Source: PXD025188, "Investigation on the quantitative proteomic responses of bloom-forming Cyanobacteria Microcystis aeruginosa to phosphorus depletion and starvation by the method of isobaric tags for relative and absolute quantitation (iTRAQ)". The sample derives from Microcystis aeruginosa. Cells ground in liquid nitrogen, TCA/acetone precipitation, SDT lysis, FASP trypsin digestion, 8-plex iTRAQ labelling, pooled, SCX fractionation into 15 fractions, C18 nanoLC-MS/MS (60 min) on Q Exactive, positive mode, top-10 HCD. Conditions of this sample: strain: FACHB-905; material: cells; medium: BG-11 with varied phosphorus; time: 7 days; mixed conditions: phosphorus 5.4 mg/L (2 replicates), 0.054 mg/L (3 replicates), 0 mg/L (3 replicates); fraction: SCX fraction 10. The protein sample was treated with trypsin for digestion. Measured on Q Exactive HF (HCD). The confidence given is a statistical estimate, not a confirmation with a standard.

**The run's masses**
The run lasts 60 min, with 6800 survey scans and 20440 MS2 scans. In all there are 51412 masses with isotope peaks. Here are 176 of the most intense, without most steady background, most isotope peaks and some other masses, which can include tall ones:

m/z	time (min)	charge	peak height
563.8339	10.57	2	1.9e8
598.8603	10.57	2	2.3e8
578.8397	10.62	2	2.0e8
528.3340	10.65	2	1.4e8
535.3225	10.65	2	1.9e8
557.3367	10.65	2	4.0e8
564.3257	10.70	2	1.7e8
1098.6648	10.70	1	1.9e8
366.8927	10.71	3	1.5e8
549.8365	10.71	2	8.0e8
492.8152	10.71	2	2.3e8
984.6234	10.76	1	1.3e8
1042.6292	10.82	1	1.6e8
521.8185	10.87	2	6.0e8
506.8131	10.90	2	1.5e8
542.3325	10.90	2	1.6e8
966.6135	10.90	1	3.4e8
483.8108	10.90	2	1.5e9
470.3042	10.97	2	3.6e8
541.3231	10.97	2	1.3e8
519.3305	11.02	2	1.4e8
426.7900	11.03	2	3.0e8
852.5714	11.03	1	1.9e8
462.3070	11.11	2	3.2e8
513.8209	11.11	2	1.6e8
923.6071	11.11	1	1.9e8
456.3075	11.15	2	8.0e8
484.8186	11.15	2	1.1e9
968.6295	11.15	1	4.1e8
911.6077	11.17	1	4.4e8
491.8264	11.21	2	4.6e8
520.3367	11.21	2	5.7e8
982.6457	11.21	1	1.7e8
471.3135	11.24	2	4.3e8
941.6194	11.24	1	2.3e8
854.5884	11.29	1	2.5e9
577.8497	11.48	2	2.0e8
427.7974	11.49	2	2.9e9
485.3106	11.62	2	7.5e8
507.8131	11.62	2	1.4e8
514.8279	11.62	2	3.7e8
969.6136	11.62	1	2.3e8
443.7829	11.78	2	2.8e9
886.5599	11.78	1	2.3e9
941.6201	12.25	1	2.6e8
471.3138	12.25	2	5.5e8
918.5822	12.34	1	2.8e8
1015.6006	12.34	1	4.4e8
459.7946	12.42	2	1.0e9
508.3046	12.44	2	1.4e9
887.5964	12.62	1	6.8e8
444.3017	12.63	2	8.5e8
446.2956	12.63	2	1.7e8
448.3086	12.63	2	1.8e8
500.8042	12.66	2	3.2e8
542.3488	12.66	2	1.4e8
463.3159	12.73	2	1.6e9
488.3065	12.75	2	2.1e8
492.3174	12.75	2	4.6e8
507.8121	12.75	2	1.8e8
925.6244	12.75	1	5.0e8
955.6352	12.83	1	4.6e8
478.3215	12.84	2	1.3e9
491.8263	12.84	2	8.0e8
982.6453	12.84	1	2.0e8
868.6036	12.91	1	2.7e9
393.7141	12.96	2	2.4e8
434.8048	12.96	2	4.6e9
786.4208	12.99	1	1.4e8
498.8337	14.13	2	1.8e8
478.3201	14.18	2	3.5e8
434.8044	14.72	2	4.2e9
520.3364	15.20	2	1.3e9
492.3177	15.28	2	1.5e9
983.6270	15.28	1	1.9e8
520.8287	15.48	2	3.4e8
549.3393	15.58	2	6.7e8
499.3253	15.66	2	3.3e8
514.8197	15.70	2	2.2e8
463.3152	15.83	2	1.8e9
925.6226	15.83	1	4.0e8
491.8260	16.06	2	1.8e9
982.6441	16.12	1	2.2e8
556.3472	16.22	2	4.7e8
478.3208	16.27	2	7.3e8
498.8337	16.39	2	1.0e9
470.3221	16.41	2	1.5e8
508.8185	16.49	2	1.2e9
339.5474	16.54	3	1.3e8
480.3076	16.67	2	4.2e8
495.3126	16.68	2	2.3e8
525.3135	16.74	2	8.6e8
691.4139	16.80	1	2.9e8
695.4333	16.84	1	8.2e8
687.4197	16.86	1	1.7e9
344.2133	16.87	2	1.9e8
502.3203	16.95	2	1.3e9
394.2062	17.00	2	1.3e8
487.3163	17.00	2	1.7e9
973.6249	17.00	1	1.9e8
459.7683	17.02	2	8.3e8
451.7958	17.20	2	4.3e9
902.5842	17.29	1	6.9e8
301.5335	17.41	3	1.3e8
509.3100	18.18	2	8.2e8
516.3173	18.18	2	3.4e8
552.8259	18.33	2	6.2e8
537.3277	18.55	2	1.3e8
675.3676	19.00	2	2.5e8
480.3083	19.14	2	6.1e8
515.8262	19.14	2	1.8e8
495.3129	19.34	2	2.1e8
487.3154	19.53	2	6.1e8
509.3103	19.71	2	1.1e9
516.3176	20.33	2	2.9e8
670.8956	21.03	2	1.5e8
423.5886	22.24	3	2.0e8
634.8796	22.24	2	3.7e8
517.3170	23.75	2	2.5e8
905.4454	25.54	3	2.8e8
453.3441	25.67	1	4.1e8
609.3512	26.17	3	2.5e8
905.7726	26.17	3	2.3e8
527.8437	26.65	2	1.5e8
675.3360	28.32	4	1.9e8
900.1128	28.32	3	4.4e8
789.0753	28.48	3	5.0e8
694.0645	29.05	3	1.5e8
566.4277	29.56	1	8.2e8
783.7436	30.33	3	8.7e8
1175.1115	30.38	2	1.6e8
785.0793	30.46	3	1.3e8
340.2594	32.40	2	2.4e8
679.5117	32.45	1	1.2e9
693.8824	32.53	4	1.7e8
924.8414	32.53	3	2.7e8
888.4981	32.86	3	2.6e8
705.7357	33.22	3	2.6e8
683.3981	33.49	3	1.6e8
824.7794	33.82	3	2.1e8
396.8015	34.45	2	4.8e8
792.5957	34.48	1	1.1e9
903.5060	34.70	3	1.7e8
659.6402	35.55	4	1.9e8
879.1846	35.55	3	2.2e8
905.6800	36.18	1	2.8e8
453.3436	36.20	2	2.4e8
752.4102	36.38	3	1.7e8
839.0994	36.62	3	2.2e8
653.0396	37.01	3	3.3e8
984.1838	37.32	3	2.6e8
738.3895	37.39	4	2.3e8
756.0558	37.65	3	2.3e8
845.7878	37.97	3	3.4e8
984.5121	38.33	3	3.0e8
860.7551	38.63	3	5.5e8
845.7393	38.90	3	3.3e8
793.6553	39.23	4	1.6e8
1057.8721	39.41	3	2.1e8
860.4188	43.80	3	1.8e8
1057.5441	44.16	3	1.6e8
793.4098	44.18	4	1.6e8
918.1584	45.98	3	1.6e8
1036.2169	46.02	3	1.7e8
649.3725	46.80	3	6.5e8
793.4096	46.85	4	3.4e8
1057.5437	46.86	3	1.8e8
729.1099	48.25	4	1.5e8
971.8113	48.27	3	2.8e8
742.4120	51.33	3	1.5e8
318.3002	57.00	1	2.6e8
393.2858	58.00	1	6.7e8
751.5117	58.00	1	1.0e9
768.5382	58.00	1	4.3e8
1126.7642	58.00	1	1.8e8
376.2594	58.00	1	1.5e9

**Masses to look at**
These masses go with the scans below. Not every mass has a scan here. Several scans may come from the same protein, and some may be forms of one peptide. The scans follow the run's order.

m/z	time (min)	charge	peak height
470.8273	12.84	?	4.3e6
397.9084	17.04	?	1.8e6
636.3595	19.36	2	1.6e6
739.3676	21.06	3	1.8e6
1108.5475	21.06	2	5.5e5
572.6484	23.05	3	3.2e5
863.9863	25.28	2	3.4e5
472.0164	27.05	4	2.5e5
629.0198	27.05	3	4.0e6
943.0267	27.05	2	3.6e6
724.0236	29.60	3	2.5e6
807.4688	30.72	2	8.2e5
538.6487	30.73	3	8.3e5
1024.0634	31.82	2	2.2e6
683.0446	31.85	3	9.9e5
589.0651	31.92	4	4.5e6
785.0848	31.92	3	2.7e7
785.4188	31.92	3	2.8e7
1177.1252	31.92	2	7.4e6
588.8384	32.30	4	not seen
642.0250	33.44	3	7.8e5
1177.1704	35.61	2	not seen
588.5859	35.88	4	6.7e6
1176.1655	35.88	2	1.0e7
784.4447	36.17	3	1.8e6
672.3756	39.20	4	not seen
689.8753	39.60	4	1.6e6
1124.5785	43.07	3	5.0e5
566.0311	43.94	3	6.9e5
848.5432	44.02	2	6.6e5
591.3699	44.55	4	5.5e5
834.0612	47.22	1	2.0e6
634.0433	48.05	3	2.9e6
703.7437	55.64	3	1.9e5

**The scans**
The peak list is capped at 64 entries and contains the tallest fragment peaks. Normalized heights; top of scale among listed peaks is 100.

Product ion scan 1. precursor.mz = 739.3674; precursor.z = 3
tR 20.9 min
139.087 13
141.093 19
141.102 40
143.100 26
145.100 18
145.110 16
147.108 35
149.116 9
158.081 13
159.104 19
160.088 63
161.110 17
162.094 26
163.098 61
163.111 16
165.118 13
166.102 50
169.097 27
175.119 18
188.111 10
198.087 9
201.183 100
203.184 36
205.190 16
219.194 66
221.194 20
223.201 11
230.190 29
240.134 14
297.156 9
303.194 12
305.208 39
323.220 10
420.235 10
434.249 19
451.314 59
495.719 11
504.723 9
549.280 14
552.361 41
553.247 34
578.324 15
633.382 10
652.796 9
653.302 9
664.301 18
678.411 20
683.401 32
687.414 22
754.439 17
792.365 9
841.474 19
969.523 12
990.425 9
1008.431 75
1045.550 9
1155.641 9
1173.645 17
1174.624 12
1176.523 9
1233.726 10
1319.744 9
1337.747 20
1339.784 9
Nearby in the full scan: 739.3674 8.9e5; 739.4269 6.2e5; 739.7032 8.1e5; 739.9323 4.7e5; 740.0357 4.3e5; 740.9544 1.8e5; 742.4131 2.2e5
Candidates, best first: {"[iTRAQ8plex]-EDDQTDPAAGASAMTK[iTRAQ8plex]": "confident"}
From: Periplasmic binding protein (MAE_32490, B0JLP7)
Assigned peaks: 240.134 is int PAA; 297.156 is int PAAG; 305.208 is tag ion; 434.249 is b1; 451.314 is y1; 549.280 is b2; 552.361 is y2; 664.301 is b3; 683.401 is y3; 754.439 is y4; 792.365 is b4; 841.474 is y5; 969.523 is y7; 990.425 is b6-18; 1008.431 is b6; 1176.523 is b8

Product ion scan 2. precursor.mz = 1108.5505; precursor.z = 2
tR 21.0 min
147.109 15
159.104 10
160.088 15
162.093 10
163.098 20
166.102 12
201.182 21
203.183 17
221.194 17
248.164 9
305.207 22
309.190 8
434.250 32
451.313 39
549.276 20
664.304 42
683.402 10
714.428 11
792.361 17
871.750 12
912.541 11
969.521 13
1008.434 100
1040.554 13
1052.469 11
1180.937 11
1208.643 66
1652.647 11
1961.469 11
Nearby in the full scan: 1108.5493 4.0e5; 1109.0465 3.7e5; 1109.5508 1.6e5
Same neutral mass as scan 1, at another charge and at about the same time. Recurring here: that scan's b1, b2, b3, b4, b6, y1, y3 and y7.
Candidates, best first: {"[iTRAQ8plex]-EDDQTDPAAGASAMTK[iTRAQ8plex]": "confident"}
From: Periplasmic binding protein (MAE_32490, B0JLP7)
Assigned peaks: 305.207 is tag ion; 434.250 is b1; 451.313 is y1; 549.276 is b2; 664.304 is b3; 683.402 is y3; 792.361 is b4; 969.521 is y7; 1008.434 is b6; 1040.554 is y8; 1208.643 is y10

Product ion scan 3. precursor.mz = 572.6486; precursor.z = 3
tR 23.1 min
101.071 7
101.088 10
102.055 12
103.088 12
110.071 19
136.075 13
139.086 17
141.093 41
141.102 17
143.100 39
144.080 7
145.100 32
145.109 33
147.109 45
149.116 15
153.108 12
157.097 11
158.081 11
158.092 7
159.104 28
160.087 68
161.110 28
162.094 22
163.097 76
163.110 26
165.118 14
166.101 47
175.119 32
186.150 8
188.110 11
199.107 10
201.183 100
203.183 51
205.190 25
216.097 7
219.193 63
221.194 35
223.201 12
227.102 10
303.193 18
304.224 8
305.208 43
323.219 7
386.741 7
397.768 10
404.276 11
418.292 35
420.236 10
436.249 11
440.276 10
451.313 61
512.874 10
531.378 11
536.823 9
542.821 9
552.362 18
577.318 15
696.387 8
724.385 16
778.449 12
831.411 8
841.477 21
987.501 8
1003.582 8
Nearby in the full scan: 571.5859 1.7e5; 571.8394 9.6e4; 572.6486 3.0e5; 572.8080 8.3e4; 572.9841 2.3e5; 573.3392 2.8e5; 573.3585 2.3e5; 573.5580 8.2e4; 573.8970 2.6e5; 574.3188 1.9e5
Candidates, best first: {"[iTRAQ8plex]-GTGGFVDPETK[iTRAQ8plex]": "probable"}
From: Peptidyl-prolyl cis-trans isomerase (ppiB, B0JTK1)
Assigned peaks: 102.055 is E immonium; 305.208 is tag ion; 451.313 is y1; 552.362 is y2; 577.318 is b4; 696.387 is a5; 724.385 is b5; 778.449 is y4

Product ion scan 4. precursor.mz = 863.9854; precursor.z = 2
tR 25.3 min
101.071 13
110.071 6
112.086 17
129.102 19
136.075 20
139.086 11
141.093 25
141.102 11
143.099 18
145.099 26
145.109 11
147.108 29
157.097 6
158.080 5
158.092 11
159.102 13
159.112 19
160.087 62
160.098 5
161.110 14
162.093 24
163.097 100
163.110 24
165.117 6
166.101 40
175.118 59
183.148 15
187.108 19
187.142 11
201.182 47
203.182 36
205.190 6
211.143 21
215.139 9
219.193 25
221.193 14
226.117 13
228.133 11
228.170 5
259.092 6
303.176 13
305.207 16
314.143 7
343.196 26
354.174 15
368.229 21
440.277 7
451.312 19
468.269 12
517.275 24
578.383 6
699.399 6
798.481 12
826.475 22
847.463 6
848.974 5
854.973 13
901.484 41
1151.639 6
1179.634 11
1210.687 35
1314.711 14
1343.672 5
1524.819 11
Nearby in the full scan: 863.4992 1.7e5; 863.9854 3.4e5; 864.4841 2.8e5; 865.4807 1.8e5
Candidates, best first: {"SVSSRPLVPQQYPIR": "likely"}
From: Elongation factor EF-G (fus, B0JHL1), if the peptide is right
Assigned peaks: 101.071 is Q immonium; 112.086 is R-17 immonium; 136.075 is Y immonium; 158.092 is y1-17; 159.112 is a2; 175.118 is y1; 187.108 is b2; 354.174 is int PQQ; 368.229 is y3-17; 517.275 is b5; 798.481 is a8; 826.475 is b8; 854.973 is parent-18^2+; 901.484 is y7; 1179.634 is b11; 1210.687 is y10

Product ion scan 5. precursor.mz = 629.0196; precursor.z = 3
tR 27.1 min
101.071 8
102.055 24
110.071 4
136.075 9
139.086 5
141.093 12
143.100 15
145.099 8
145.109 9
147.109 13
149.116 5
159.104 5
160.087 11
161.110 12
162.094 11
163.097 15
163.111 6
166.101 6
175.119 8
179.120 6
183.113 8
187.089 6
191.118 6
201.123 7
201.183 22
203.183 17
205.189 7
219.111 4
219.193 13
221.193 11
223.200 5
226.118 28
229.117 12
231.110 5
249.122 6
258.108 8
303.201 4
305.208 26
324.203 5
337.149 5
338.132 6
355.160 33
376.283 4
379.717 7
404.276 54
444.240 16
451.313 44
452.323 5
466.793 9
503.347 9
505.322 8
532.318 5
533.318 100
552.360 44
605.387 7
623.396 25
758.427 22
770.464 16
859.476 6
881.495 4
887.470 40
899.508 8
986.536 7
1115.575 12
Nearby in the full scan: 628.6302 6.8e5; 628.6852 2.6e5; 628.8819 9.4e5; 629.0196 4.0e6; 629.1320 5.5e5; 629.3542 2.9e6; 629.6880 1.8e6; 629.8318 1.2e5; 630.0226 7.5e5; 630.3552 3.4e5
Candidates, best first: {"[iTRAQ8plex]-VEPQEVEFATK[iTRAQ8plex]": "confident"}
From: Uncharacterized protein (MAE_15680, B0JV56)
Assigned peaks: 101.071 is Q immonium; 102.055 is E immonium; 191.118 is int FA-28; 201.123 is int EV-28; 219.111 is int FA; 226.118 is int PQ; 229.117 is int EV; 258.108 is int QE; 305.208 is tag ion; 337.149 is int EPQ-18; 355.160 is int EPQ; 376.283 is a1; 404.276 is b1; 451.313 is y1; 505.322 is a2; 533.318 is b2; 552.360 is y2; 605.387 is y3-18; 623.396 is y3; 758.427 is b4; 770.464 is y4; 859.476 is a5; 881.495 is y5-18; 887.470 is b5; 899.508 is y5; 986.536 is b6; 1115.575 is b7

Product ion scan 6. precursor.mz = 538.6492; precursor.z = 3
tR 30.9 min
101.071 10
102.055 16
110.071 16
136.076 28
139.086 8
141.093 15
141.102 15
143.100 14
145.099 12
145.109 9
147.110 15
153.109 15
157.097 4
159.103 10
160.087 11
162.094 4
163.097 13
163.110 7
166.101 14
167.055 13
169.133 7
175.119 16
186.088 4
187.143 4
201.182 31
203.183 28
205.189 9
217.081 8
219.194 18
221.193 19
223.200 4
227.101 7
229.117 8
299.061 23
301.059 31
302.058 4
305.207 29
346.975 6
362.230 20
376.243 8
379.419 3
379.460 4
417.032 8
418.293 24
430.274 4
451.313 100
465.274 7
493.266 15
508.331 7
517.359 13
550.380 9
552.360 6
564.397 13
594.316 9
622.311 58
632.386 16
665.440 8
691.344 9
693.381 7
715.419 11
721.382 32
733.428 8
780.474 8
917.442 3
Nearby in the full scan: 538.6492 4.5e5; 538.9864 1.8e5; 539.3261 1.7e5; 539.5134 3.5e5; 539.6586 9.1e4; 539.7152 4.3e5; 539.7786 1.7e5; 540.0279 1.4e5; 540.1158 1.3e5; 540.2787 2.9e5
Candidates, best first: {"[iTRAQ8plex]-GMEVIDTIK[iTRAQ8plex]": "confident"}
From: Peptidyl-prolyl cis-trans isomerase (ppiB, B0JTK1)
Assigned peaks: 102.055 is E immonium; 305.207 is tag ion; 362.230 is b1; 451.313 is y1; 465.274 is a2; 493.266 is b2; 564.397 is y2; 594.316 is a3; 622.311 is b3; 665.440 is y3; 693.381 is a4; 721.382 is b4; 780.474 is y4

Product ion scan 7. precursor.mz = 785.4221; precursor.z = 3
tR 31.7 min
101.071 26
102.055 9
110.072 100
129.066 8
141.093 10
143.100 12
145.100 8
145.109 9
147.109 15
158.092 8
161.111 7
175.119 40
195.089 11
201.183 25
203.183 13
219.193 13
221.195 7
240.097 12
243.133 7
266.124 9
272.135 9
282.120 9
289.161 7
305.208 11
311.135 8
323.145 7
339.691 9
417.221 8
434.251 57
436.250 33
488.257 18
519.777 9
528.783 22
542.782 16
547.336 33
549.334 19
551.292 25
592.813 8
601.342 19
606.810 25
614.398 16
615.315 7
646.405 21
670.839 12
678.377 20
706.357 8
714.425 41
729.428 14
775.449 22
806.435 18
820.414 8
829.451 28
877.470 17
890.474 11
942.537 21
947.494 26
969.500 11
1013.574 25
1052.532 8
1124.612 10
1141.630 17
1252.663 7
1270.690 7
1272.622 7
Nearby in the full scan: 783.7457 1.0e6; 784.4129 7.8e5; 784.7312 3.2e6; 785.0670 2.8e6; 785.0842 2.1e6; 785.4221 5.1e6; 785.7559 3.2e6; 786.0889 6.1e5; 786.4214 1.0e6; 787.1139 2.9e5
Candidates, best first: {"[iTRAQ8plex]-EIVEN[Deamidated]GHQQALDILAQNR via the M+1 peak": "probable"}
From: ATP-dependent zinc metalloprotease FtsH (ftsH, B0JL29)
Assigned peaks: 101.071 is Q immonium; 102.055 is E immonium; 110.072 is H immonium; 158.092 is y1-17; 175.119 is y1; 195.089 is int GH; 266.124 is int HQ; 272.135 is y2-17; 289.161 is y2; 323.145 is int GHQ; 417.221 is y3; 434.251 is b1; 488.257 is y4; 542.782 is b7^2+; 547.336 is b2; 601.342 is y5; 606.810 is b8^2+; 646.405 is b3; 670.839 is b9^2+; 706.357 is b10^2+; 714.425 is y6; 775.449 is b4; 820.414 is b12^2+; 829.451 is y7; 890.474 is b5; 942.537 is y8; 947.494 is b6; 1013.574 is y9; 1124.612 is y10-17; 1141.630 is y10; 1252.663 is y11-17

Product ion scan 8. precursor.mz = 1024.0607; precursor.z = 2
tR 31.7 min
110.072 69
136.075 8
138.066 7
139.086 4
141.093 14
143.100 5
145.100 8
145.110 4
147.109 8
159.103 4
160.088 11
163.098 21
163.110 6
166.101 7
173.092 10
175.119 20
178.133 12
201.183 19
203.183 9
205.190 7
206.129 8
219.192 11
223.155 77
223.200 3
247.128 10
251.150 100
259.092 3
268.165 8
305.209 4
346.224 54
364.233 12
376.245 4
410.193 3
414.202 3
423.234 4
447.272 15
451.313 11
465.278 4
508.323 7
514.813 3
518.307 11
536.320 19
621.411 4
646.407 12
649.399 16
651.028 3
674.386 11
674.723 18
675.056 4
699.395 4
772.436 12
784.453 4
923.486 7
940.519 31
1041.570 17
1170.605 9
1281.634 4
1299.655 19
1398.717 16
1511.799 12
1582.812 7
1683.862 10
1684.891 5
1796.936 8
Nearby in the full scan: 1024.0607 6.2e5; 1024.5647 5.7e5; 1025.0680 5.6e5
Candidates, best first: {"HLLTALVEETPAPTITANR": "confident"}
From: Elongation factor EF-G (fus, B0JHL1)
Assigned peaks: 110.072 is H immonium; 173.092 is int TA; 175.119 is y1; 223.155 is a2; 251.150 is b2; 259.092 is int EE; 346.224 is b3-18; 364.233 is b3; 447.272 is b4-18; 465.278 is b4; 508.323 is a5; 518.307 is b5-18; 536.320 is b5; 621.411 is a6; 649.399 is b6; 772.436 is y7; 923.486 is y9-17; 940.519 is y9; 1041.570 is y10; 1170.605 is y11; 1281.634 is y12-18; 1299.655 is y12; 1398.717 is y13; 1511.799 is y14; 1683.862 is y16

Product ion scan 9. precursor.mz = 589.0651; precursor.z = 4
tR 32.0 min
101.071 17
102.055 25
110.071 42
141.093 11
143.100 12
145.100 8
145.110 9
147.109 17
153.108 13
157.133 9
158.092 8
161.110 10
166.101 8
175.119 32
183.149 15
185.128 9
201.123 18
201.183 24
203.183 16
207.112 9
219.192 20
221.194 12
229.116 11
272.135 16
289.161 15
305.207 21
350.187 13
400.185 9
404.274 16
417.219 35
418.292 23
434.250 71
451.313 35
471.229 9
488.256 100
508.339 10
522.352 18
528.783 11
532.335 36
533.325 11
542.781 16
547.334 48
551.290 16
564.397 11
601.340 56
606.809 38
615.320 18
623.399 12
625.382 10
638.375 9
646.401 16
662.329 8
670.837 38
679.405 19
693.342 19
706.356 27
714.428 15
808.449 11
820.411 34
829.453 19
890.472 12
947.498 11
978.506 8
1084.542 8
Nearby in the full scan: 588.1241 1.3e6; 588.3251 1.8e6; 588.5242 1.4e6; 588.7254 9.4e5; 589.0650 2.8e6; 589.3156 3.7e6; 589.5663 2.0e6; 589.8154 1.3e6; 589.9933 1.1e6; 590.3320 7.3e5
Candidates, best first: {"[iTRAQ8plex]-EIVEN[Deamidated]GHQQALDILAQNR": "confident"}
From: ATP-dependent zinc metalloprotease FtsH (ftsH, B0JL29)
Assigned peaks: 101.071 is Q immonium; 102.055 is E immonium; 110.071 is H immonium; 157.133 is int AL-28; 158.092 is y1-17; 175.119 is y1; 185.128 is int AL; 201.123 is int VE-28; 229.116 is int VE; 272.135 is y2-17; 289.161 is y2; 417.219 is y3; 434.250 is b1; 471.229 is y4-17; 488.256 is y4; 542.781 is b7^2+; 547.334 is b2; 601.340 is y5; 606.809 is b8^2+; 646.401 is b3; 662.329 is b9-17^2+; 670.837 is b9^2+; 706.356 is b10^2+; 714.428 is y6; 820.411 is b12^2+; 829.453 is y7; 890.472 is b5; 947.498 is b6; 1084.542 is b7

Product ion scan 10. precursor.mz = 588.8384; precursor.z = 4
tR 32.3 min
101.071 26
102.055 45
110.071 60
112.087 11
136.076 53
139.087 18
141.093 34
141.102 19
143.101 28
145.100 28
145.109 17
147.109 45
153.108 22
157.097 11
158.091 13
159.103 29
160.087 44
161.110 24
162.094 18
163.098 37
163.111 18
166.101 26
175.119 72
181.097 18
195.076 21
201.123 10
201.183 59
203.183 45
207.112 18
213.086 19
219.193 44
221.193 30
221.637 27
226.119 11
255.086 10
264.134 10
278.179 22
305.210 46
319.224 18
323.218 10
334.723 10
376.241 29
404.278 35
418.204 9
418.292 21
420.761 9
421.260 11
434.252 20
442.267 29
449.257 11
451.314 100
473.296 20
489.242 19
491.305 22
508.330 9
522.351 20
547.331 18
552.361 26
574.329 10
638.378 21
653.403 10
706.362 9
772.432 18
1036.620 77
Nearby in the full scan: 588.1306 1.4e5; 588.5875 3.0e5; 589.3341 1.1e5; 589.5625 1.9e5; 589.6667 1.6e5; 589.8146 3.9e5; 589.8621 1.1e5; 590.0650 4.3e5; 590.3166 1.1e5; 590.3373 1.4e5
Candidates, best first: {"[iTRAQ8plex]-HLLTALVEETPAPTITANR via the M+1 peak": "possible"}
From: Elongation factor EF-G (fus, B0JHL1), if the peptide is right
Assigned peaks: 102.055 is E immonium; 110.071 is H immonium; 112.087 is R-17 immonium; 158.091 is y1-17; 175.119 is y1; 221.637 is b1^2+; 278.179 is b2^2+; 305.210 is tag ion; 334.723 is b3^2+; 376.241 is b4-18^2+; 420.761 is b5^2+; 421.260 is b5^2+ isotope; 442.267 is b1; 574.329 is y5; 772.432 is y7

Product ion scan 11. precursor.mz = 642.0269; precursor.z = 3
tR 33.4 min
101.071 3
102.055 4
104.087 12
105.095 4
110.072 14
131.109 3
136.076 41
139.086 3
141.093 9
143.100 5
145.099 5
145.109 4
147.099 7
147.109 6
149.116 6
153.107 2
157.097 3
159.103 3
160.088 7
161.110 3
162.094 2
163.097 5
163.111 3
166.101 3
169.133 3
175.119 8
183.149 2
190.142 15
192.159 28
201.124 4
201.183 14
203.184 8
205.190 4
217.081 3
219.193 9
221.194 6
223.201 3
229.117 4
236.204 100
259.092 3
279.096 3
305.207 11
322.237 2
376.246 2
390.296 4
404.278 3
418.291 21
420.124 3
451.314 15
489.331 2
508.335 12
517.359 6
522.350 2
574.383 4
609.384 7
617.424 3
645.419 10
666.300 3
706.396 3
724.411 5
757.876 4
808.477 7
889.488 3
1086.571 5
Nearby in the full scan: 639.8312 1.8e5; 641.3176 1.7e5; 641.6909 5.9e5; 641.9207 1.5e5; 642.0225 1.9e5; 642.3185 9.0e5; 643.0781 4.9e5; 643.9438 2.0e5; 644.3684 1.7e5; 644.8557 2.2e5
Candidates, best first: {"[iTRAQ8plex]-IVGAYYDLDTGK[iTRAQ8plex] via the M+1 peak": "confident"}
From: carbonic anhydrase (ecaB, B0JV01)
Assigned peaks: 136.076 is Y immonium; 390.296 is a1; 418.291 is b1; 451.314 is y1; 508.335 is y2; 517.359 is b2; 574.383 is b3; 609.384 is y3; 617.424 is a4; 645.419 is b4; 706.396 is y4-18; 724.411 is y4; 808.477 is b5; 1086.571 is b7

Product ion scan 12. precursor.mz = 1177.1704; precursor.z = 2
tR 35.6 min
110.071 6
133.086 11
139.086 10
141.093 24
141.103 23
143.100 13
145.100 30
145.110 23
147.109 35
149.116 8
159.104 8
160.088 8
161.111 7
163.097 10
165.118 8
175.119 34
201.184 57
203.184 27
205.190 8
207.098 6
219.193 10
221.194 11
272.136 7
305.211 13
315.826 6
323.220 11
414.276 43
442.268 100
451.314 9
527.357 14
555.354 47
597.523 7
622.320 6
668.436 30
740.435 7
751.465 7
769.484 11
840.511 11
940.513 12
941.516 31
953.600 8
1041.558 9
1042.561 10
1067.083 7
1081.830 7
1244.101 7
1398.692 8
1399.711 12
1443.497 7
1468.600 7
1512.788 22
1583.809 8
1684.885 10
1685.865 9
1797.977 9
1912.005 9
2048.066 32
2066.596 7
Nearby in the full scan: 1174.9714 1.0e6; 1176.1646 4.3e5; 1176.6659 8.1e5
Candidates, best first: {"[iTRAQ8plex]-HLLTALVEETPAPTITANR via the M+2 peak": "confident"}
From: Elongation factor EF-G (fus, B0JHL1)
Assigned peaks: 110.071 is H immonium; 175.119 is y1; 272.136 is y2-17; 305.211 is tag ion; 414.276 is a1; 442.268 is b1; 527.357 is a2; 555.354 is b2; 668.436 is b3; 751.465 is b4-18; 769.484 is b4; 840.511 is b5; 940.513 is y9; 941.516 is y9 isotope; 953.600 is b6; 1041.558 is y10; 1042.561 is y10 isotope; 1398.692 is y13

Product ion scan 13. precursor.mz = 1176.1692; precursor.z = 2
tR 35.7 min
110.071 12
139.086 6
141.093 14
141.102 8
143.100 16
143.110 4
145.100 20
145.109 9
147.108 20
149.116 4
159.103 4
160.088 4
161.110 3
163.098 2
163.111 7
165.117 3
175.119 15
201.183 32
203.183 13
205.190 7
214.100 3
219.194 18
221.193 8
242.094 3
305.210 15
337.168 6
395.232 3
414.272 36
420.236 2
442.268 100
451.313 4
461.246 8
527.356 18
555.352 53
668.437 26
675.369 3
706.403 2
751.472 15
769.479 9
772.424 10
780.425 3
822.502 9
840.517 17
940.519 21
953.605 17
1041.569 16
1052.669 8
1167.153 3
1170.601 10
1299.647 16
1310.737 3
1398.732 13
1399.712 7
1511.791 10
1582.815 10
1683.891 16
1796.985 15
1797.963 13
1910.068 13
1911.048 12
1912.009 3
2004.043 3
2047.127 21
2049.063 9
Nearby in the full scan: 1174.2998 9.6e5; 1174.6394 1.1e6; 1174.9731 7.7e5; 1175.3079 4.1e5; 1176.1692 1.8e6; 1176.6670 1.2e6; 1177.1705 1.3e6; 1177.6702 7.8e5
Compared with scan 8, this peptide measures about 304.22 Da heavier. Recurring here: scan 8's y7, y9, y10, y11, y12, y13, y14 and y16. Moved by the same mass: that scan's b3 to 668.437, b4 to 769.479, b6 to 953.605.
Candidates, best first: {"[iTRAQ8plex]-HLLTALVEETPAPTITANR": "confident"}
From: Elongation factor EF-G (fus, B0JHL1)
Assigned peaks: 110.071 is H immonium; 175.119 is y1; 305.210 is tag ion; 414.272 is a1; 442.268 is b1; 461.246 is y4; 527.356 is a2; 555.352 is b2; 668.437 is b3; 675.369 is y6; 706.403 is b10^2+; 751.472 is b4-18; 769.479 is b4; 772.424 is y7; 822.502 is b5-18; 840.517 is b5; 940.519 is y9; 953.605 is b6; 1041.569 is y10; 1052.669 is b7; 1167.153 is parent-18^2+; 1170.601 is y11; 1299.647 is y12; 1310.737 is b9; 1398.732 is y13; 1511.791 is y14; 1582.815 is y15; 1683.891 is y16; 1796.985 is y17; 1910.068 is y18

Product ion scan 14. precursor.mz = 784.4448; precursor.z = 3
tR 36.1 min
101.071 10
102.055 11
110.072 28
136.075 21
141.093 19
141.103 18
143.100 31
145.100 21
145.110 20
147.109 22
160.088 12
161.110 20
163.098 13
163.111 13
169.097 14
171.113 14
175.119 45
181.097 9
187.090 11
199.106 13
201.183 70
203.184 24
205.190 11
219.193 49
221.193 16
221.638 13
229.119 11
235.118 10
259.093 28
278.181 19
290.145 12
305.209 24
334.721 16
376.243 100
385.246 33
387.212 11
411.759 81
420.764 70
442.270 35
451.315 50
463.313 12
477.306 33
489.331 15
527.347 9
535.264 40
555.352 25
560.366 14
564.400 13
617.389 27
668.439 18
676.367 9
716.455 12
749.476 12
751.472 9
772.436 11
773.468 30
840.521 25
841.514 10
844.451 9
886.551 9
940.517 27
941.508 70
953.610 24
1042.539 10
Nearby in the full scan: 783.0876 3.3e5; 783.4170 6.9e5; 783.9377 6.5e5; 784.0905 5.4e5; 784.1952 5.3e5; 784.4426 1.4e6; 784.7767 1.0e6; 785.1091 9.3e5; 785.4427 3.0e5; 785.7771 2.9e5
Same neutral mass as scan 13, at another charge and at about the same time. Recurring here: scan 13's b1, b2, b3, b5, b6, y1, y7 and y9.
Candidates, best first: {"[iTRAQ8plex]-HLLTALVEETPAPTITANR": "confident"}
From: Elongation factor EF-G (fus, B0JHL1)
Assigned peaks: 102.055 is E immonium; 110.072 is H immonium; 141.103 is int PA-28; 169.097 is int PA; 171.113 is int TP-28; 175.119 is y1; 181.097 is int TP-18; 199.106 is int TP; 221.638 is b1^2+; 229.119 is int VE; 259.093 is int EE; 278.181 is b2^2+; 305.209 is tag ion; 334.721 is b3^2+; 376.243 is b4-18^2+; 385.246 is b4^2+; 411.759 is b5-18^2+; 420.764 is b5^2+; 442.270 is b1; 477.306 is b6^2+; 555.352 is b2; 668.439 is b3; 751.472 is b4-18; 772.436 is y7; 840.521 is b5; 940.517 is y9; 953.610 is b6

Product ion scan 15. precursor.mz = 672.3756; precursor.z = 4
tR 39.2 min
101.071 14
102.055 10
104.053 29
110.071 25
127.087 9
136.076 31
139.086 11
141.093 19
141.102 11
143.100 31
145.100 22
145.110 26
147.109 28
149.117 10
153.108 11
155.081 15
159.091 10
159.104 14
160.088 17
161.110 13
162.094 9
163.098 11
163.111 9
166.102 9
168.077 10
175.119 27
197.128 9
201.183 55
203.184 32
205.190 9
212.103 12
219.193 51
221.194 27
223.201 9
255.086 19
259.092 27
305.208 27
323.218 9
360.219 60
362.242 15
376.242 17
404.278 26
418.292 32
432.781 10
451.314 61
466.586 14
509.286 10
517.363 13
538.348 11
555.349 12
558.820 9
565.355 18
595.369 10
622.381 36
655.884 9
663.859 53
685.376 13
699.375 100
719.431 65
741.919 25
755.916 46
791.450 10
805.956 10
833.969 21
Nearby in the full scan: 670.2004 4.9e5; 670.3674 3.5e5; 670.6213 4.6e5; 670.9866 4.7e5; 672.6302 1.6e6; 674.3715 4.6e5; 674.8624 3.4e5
Candidates, best first: {"[iTRAQ8plex]-IVAYHEVGH[Oxidation]ALVGAVMPGGGK[iTRAQ8plex]": "probable"}
From: ATP-dependent zinc metalloprotease FtsH (ftsH, B0JL29)
Assigned peaks: 102.055 is E immonium; 104.053 is M immonium; 110.071 is H immonium; 127.087 is int PG-28; 136.076 is Y immonium; 155.081 is int PG; 212.103 is int PGG; 360.219 is y5^2+; 418.292 is b1; 451.314 is y1; 466.586 is b10^3+; 509.286 is b6^2+; 517.363 is b2; 558.820 is b7^2+; 565.355 is y3; 622.381 is y4; 663.859 is b9^2+; 699.375 is b10^2+; 719.431 is y5; 755.916 is b11^2+; 833.969 is b13^2+

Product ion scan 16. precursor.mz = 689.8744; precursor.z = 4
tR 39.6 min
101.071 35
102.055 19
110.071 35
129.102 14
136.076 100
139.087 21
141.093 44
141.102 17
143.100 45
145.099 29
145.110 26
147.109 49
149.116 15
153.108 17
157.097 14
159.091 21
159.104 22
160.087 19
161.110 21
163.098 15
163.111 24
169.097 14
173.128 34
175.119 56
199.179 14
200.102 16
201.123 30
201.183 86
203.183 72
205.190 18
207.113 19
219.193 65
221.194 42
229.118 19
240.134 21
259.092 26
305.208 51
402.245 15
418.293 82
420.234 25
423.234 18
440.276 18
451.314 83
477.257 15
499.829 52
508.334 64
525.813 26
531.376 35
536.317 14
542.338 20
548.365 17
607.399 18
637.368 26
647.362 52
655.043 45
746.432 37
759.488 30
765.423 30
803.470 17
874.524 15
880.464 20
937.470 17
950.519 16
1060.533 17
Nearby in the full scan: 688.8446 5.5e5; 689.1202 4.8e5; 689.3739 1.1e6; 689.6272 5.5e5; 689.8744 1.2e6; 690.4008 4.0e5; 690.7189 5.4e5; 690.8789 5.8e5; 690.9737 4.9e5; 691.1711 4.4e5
Candidates, best first: unidentified

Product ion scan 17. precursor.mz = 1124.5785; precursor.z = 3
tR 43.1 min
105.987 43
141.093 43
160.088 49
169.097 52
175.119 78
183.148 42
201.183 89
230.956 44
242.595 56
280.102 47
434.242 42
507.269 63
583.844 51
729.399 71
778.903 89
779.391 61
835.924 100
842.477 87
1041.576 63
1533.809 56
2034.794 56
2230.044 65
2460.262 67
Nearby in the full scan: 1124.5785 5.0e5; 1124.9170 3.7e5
Candidates, best first: unidentified

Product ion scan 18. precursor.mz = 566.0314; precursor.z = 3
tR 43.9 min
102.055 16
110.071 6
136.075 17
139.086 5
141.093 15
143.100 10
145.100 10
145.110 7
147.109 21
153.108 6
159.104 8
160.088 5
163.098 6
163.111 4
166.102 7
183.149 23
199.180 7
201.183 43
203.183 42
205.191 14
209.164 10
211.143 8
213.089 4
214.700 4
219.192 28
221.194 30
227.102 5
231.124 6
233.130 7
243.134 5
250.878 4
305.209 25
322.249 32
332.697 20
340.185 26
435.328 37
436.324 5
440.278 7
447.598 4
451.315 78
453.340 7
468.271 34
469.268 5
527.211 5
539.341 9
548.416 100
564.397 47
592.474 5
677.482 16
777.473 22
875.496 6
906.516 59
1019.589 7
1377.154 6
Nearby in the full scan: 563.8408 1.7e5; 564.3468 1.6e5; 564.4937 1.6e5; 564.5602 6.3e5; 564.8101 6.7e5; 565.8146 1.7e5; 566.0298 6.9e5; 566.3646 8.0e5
Candidates, best first: {"[iTRAQ8plex]-YVPLEILLK[iTRAQ8plex]": "confident"}
From: Peptidyl-prolyl cis-trans isomerase (ppiB, B0JTK1)
Assigned peaks: 102.055 is E immonium; 136.075 is Y immonium; 305.209 is tag ion; 340.185 is int PLE; 440.278 is a1; 451.315 is y1; 468.271 is b1; 539.341 is a2; 564.397 is y2; 677.482 is y3; 777.473 is b4; 906.516 is b5; 1019.589 is b6

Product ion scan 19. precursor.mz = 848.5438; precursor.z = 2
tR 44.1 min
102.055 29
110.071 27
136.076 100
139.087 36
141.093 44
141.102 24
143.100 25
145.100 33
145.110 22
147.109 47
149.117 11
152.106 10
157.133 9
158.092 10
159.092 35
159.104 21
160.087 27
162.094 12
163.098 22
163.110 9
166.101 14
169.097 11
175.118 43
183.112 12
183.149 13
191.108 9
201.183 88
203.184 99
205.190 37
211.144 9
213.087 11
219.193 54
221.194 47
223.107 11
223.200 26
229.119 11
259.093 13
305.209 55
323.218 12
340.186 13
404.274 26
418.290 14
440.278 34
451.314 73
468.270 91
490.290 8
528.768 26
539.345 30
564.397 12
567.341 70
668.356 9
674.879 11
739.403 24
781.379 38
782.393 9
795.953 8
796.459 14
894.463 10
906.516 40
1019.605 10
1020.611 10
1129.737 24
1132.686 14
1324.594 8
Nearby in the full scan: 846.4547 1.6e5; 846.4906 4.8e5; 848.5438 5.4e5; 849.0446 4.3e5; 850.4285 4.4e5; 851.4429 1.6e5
Same neutral mass as scan 18, in a different charge state and at about the same time. The peaks in common include scan 18's b1, b5, b6, y1 and y2.
Candidates, best first: {"[iTRAQ8plex]-YVPLEILLK[iTRAQ8plex]": "confident"}
From: Peptidyl-prolyl cis-trans isomerase (ppiB, B0JTK1)
Assigned peaks: 102.055 is E immonium; 136.076 is Y immonium; 305.209 is tag ion; 340.186 is int PLE; 440.278 is a1; 451.314 is y1; 468.270 is b1; 539.345 is a2; 564.397 is y2; 567.341 is b2; 906.516 is b5; 1019.605 is b6; 1020.611 is b6 isotope; 1129.737 is y7; 1132.686 is b7

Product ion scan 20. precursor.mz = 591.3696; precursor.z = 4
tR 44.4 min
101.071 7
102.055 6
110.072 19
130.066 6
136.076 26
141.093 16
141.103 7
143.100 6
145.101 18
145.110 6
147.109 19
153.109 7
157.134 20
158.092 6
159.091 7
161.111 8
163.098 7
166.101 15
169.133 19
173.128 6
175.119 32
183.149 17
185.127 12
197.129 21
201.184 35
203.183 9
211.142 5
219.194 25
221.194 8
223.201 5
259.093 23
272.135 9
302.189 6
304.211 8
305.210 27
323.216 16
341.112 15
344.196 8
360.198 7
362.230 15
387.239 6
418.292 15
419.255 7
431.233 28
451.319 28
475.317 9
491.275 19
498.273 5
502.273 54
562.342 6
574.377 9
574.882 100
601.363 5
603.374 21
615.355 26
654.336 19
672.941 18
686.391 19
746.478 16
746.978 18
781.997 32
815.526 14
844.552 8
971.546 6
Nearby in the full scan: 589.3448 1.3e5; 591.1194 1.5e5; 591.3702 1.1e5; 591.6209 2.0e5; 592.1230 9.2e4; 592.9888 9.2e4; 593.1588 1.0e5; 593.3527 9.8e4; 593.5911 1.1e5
Candidates, best first: {"[iTRAQ8plex]-GLQLK[iTRAQ8plex]PVFALAIAAANR via the M+1 peak": "confident"}
From: Elongation factor EF-G (fus, B0JHL1)
Assigned peaks: 101.071 is Q immonium; 158.092 is y1-17; 175.119 is y1; 272.135 is y2-17; 305.210 is tag ion; 344.196 is int PVF; 360.198 is y3; 362.230 is b1; 431.233 is y4; 475.317 is b2; 502.273 is y5; 574.882 is b5^2+; 603.374 is b3; 615.355 is y6; 672.941 is b7^2+; 686.391 is y7; 746.478 is b8^2+; 746.978 is b8^2+ isotope; 781.997 is b9^2+

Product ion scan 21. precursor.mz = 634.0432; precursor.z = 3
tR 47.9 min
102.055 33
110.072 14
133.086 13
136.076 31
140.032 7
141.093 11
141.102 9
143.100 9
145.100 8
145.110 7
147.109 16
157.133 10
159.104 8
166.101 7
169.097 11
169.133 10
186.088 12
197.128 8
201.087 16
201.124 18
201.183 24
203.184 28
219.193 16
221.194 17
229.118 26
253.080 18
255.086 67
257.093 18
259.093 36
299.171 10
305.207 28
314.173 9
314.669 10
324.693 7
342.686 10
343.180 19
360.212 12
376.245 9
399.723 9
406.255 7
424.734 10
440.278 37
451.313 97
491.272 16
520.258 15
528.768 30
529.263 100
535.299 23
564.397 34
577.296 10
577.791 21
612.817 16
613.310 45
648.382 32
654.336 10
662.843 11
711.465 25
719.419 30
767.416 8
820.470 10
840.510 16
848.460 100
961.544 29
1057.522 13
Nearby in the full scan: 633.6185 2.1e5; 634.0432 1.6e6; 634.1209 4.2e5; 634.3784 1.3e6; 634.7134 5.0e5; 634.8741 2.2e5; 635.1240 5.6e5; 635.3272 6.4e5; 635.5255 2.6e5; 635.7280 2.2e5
Candidates, best first: {"[iTRAQ8plex]-TELAEIVEFLK[iTRAQ8plex]": "confident"}
From: ATP-dependent zinc metalloprotease FtsH (ftsH, B0JL29)
Assigned peaks: 102.055 is E immonium; 406.255 is b1; 451.313 is y1; 535.299 is b2; 564.397 is y2; 648.382 is b3; 711.465 is y3; 719.419 is b4; 820.470 is a5; 840.510 is y4; 848.460 is b5; 961.544 is b6

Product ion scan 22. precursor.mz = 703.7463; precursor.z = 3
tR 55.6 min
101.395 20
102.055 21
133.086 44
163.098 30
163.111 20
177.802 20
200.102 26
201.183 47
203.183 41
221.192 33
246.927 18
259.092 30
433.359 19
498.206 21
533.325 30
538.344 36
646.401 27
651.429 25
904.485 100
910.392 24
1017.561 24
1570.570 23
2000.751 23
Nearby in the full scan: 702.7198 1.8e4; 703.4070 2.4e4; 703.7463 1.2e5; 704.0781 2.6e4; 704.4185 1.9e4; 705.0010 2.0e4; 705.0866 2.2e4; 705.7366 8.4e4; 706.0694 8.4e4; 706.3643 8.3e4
Candidates, best first: {"[iTRAQ8plex]-DLLEEIAQEILSK[iTRAQ8plex]": "confident"}
From: ATP-dependent zinc metalloprotease FtsH (ftsH, B0JL29)
Assigned peaks: 102.055 is E immonium; 533.325 is b2; 538.344 is y2; 646.401 is b3; 651.429 is y3; 904.485 is b5; 1017.561 is b6

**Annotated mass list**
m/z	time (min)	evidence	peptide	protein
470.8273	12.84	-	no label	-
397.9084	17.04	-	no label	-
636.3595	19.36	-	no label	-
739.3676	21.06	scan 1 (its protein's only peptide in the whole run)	[iTRAQ8plex]-EDDQTDPAAGASAMTK[iTRAQ8plex]	Periplasmic binding protein (B0JLP7) (rests on one peptide)
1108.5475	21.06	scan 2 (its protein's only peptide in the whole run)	[iTRAQ8plex]-EDDQTDPAAGASAMTK[iTRAQ8plex]	Periplasmic binding protein (B0JLP7) (rests on one peptide)
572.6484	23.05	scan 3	[iTRAQ8plex]-GTGGFVDPETK[iTRAQ8plex]	ppiB
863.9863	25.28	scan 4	SVSSRPLVPQQYPIR (uncertain)	fus, if the peptide is right
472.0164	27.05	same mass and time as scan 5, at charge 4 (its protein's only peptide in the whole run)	[iTRAQ8plex]-VEPQEVEFATK[iTRAQ8plex]	Uncharacterized protein (B0JV56) (rests on one peptide)
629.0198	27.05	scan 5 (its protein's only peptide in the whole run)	[iTRAQ8plex]-VEPQEVEFATK[iTRAQ8plex]	Uncharacterized protein (B0JV56) (rests on one peptide)
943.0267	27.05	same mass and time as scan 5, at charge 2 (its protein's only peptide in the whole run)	[iTRAQ8plex]-VEPQEVEFATK[iTRAQ8plex]	Uncharacterized protein (B0JV56) (rests on one peptide)
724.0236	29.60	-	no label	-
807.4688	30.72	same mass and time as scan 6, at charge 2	[iTRAQ8plex]-GMEVIDTIK[iTRAQ8plex]	ppiB
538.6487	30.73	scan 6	[iTRAQ8plex]-GMEVIDTIK[iTRAQ8plex]	ppiB
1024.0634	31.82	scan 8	HLLTALVEETPAPTITANR	fus
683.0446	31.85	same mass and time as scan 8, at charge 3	HLLTALVEETPAPTITANR	fus
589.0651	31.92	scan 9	[iTRAQ8plex]-EIVEN[Deamidated]GHQQALDILAQNR	ftsH
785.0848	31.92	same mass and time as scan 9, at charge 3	[iTRAQ8plex]-EIVEN[Deamidated]GHQQALDILAQNR	ftsH
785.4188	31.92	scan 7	[iTRAQ8plex]-EIVEN[Deamidated]GHQQALDILAQNR via the M+1 peak	ftsH
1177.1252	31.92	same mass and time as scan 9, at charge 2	[iTRAQ8plex]-EIVEN[Deamidated]GHQQALDILAQNR	ftsH
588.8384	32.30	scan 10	[iTRAQ8plex]-HLLTALVEETPAPTITANR via the M+1 peak (only a guess)	fus, if the peptide is right
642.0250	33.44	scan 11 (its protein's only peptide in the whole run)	[iTRAQ8plex]-IVGAYYDLDTGK[iTRAQ8plex] via the M+1 peak	ecaB (rests on one peptide)
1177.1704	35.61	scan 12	[iTRAQ8plex]-HLLTALVEETPAPTITANR via the M+2 peak	fus
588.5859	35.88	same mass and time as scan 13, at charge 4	[iTRAQ8plex]-HLLTALVEETPAPTITANR	fus
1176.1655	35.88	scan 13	[iTRAQ8plex]-HLLTALVEETPAPTITANR	fus
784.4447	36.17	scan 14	[iTRAQ8plex]-HLLTALVEETPAPTITANR	fus
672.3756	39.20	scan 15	[iTRAQ8plex]-IVAYHEVGH[Oxidation]ALVGAVMPGGGK[iTRAQ8plex]	ftsH
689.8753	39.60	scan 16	no label	-
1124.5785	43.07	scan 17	no label	-
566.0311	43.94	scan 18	[iTRAQ8plex]-YVPLEILLK[iTRAQ8plex]	ppiB
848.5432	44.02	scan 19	[iTRAQ8plex]-YVPLEILLK[iTRAQ8plex]	ppiB
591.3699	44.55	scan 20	[iTRAQ8plex]-GLQLK[iTRAQ8plex]PVFALAIAAANR via the M+1 peak	fus
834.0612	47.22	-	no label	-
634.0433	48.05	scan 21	[iTRAQ8plex]-TELAEIVEFLK[iTRAQ8plex]	ftsH
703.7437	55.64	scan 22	[iTRAQ8plex]-DLLEEIAQEILSK[iTRAQ8plex]	ftsH

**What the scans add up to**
- Scans 3, 6, 18 and 19: 3 peptides of Peptidyl-prolyl cis-trans isomerase (ppiB, B0JTK1). These scans cover residues 126-136, 140-148 and 217-225 of its 244 residues.
- Scans 7, 9, 15, 21 and 22: 4 peptides of ATP-dependent zinc metalloprotease FtsH (ftsH, B0JL29). These scans cover residues 179-189, 429-449 and 570-600 of its 625 residues.
- Scans 8, 12, 13, 14 and 20: 2 peptides of Elongation factor EF-G (fus, B0JHL1). These scans cover residues 266-284 and 381-397 of its 677 residues. Scans 4 and 10 may belong here too.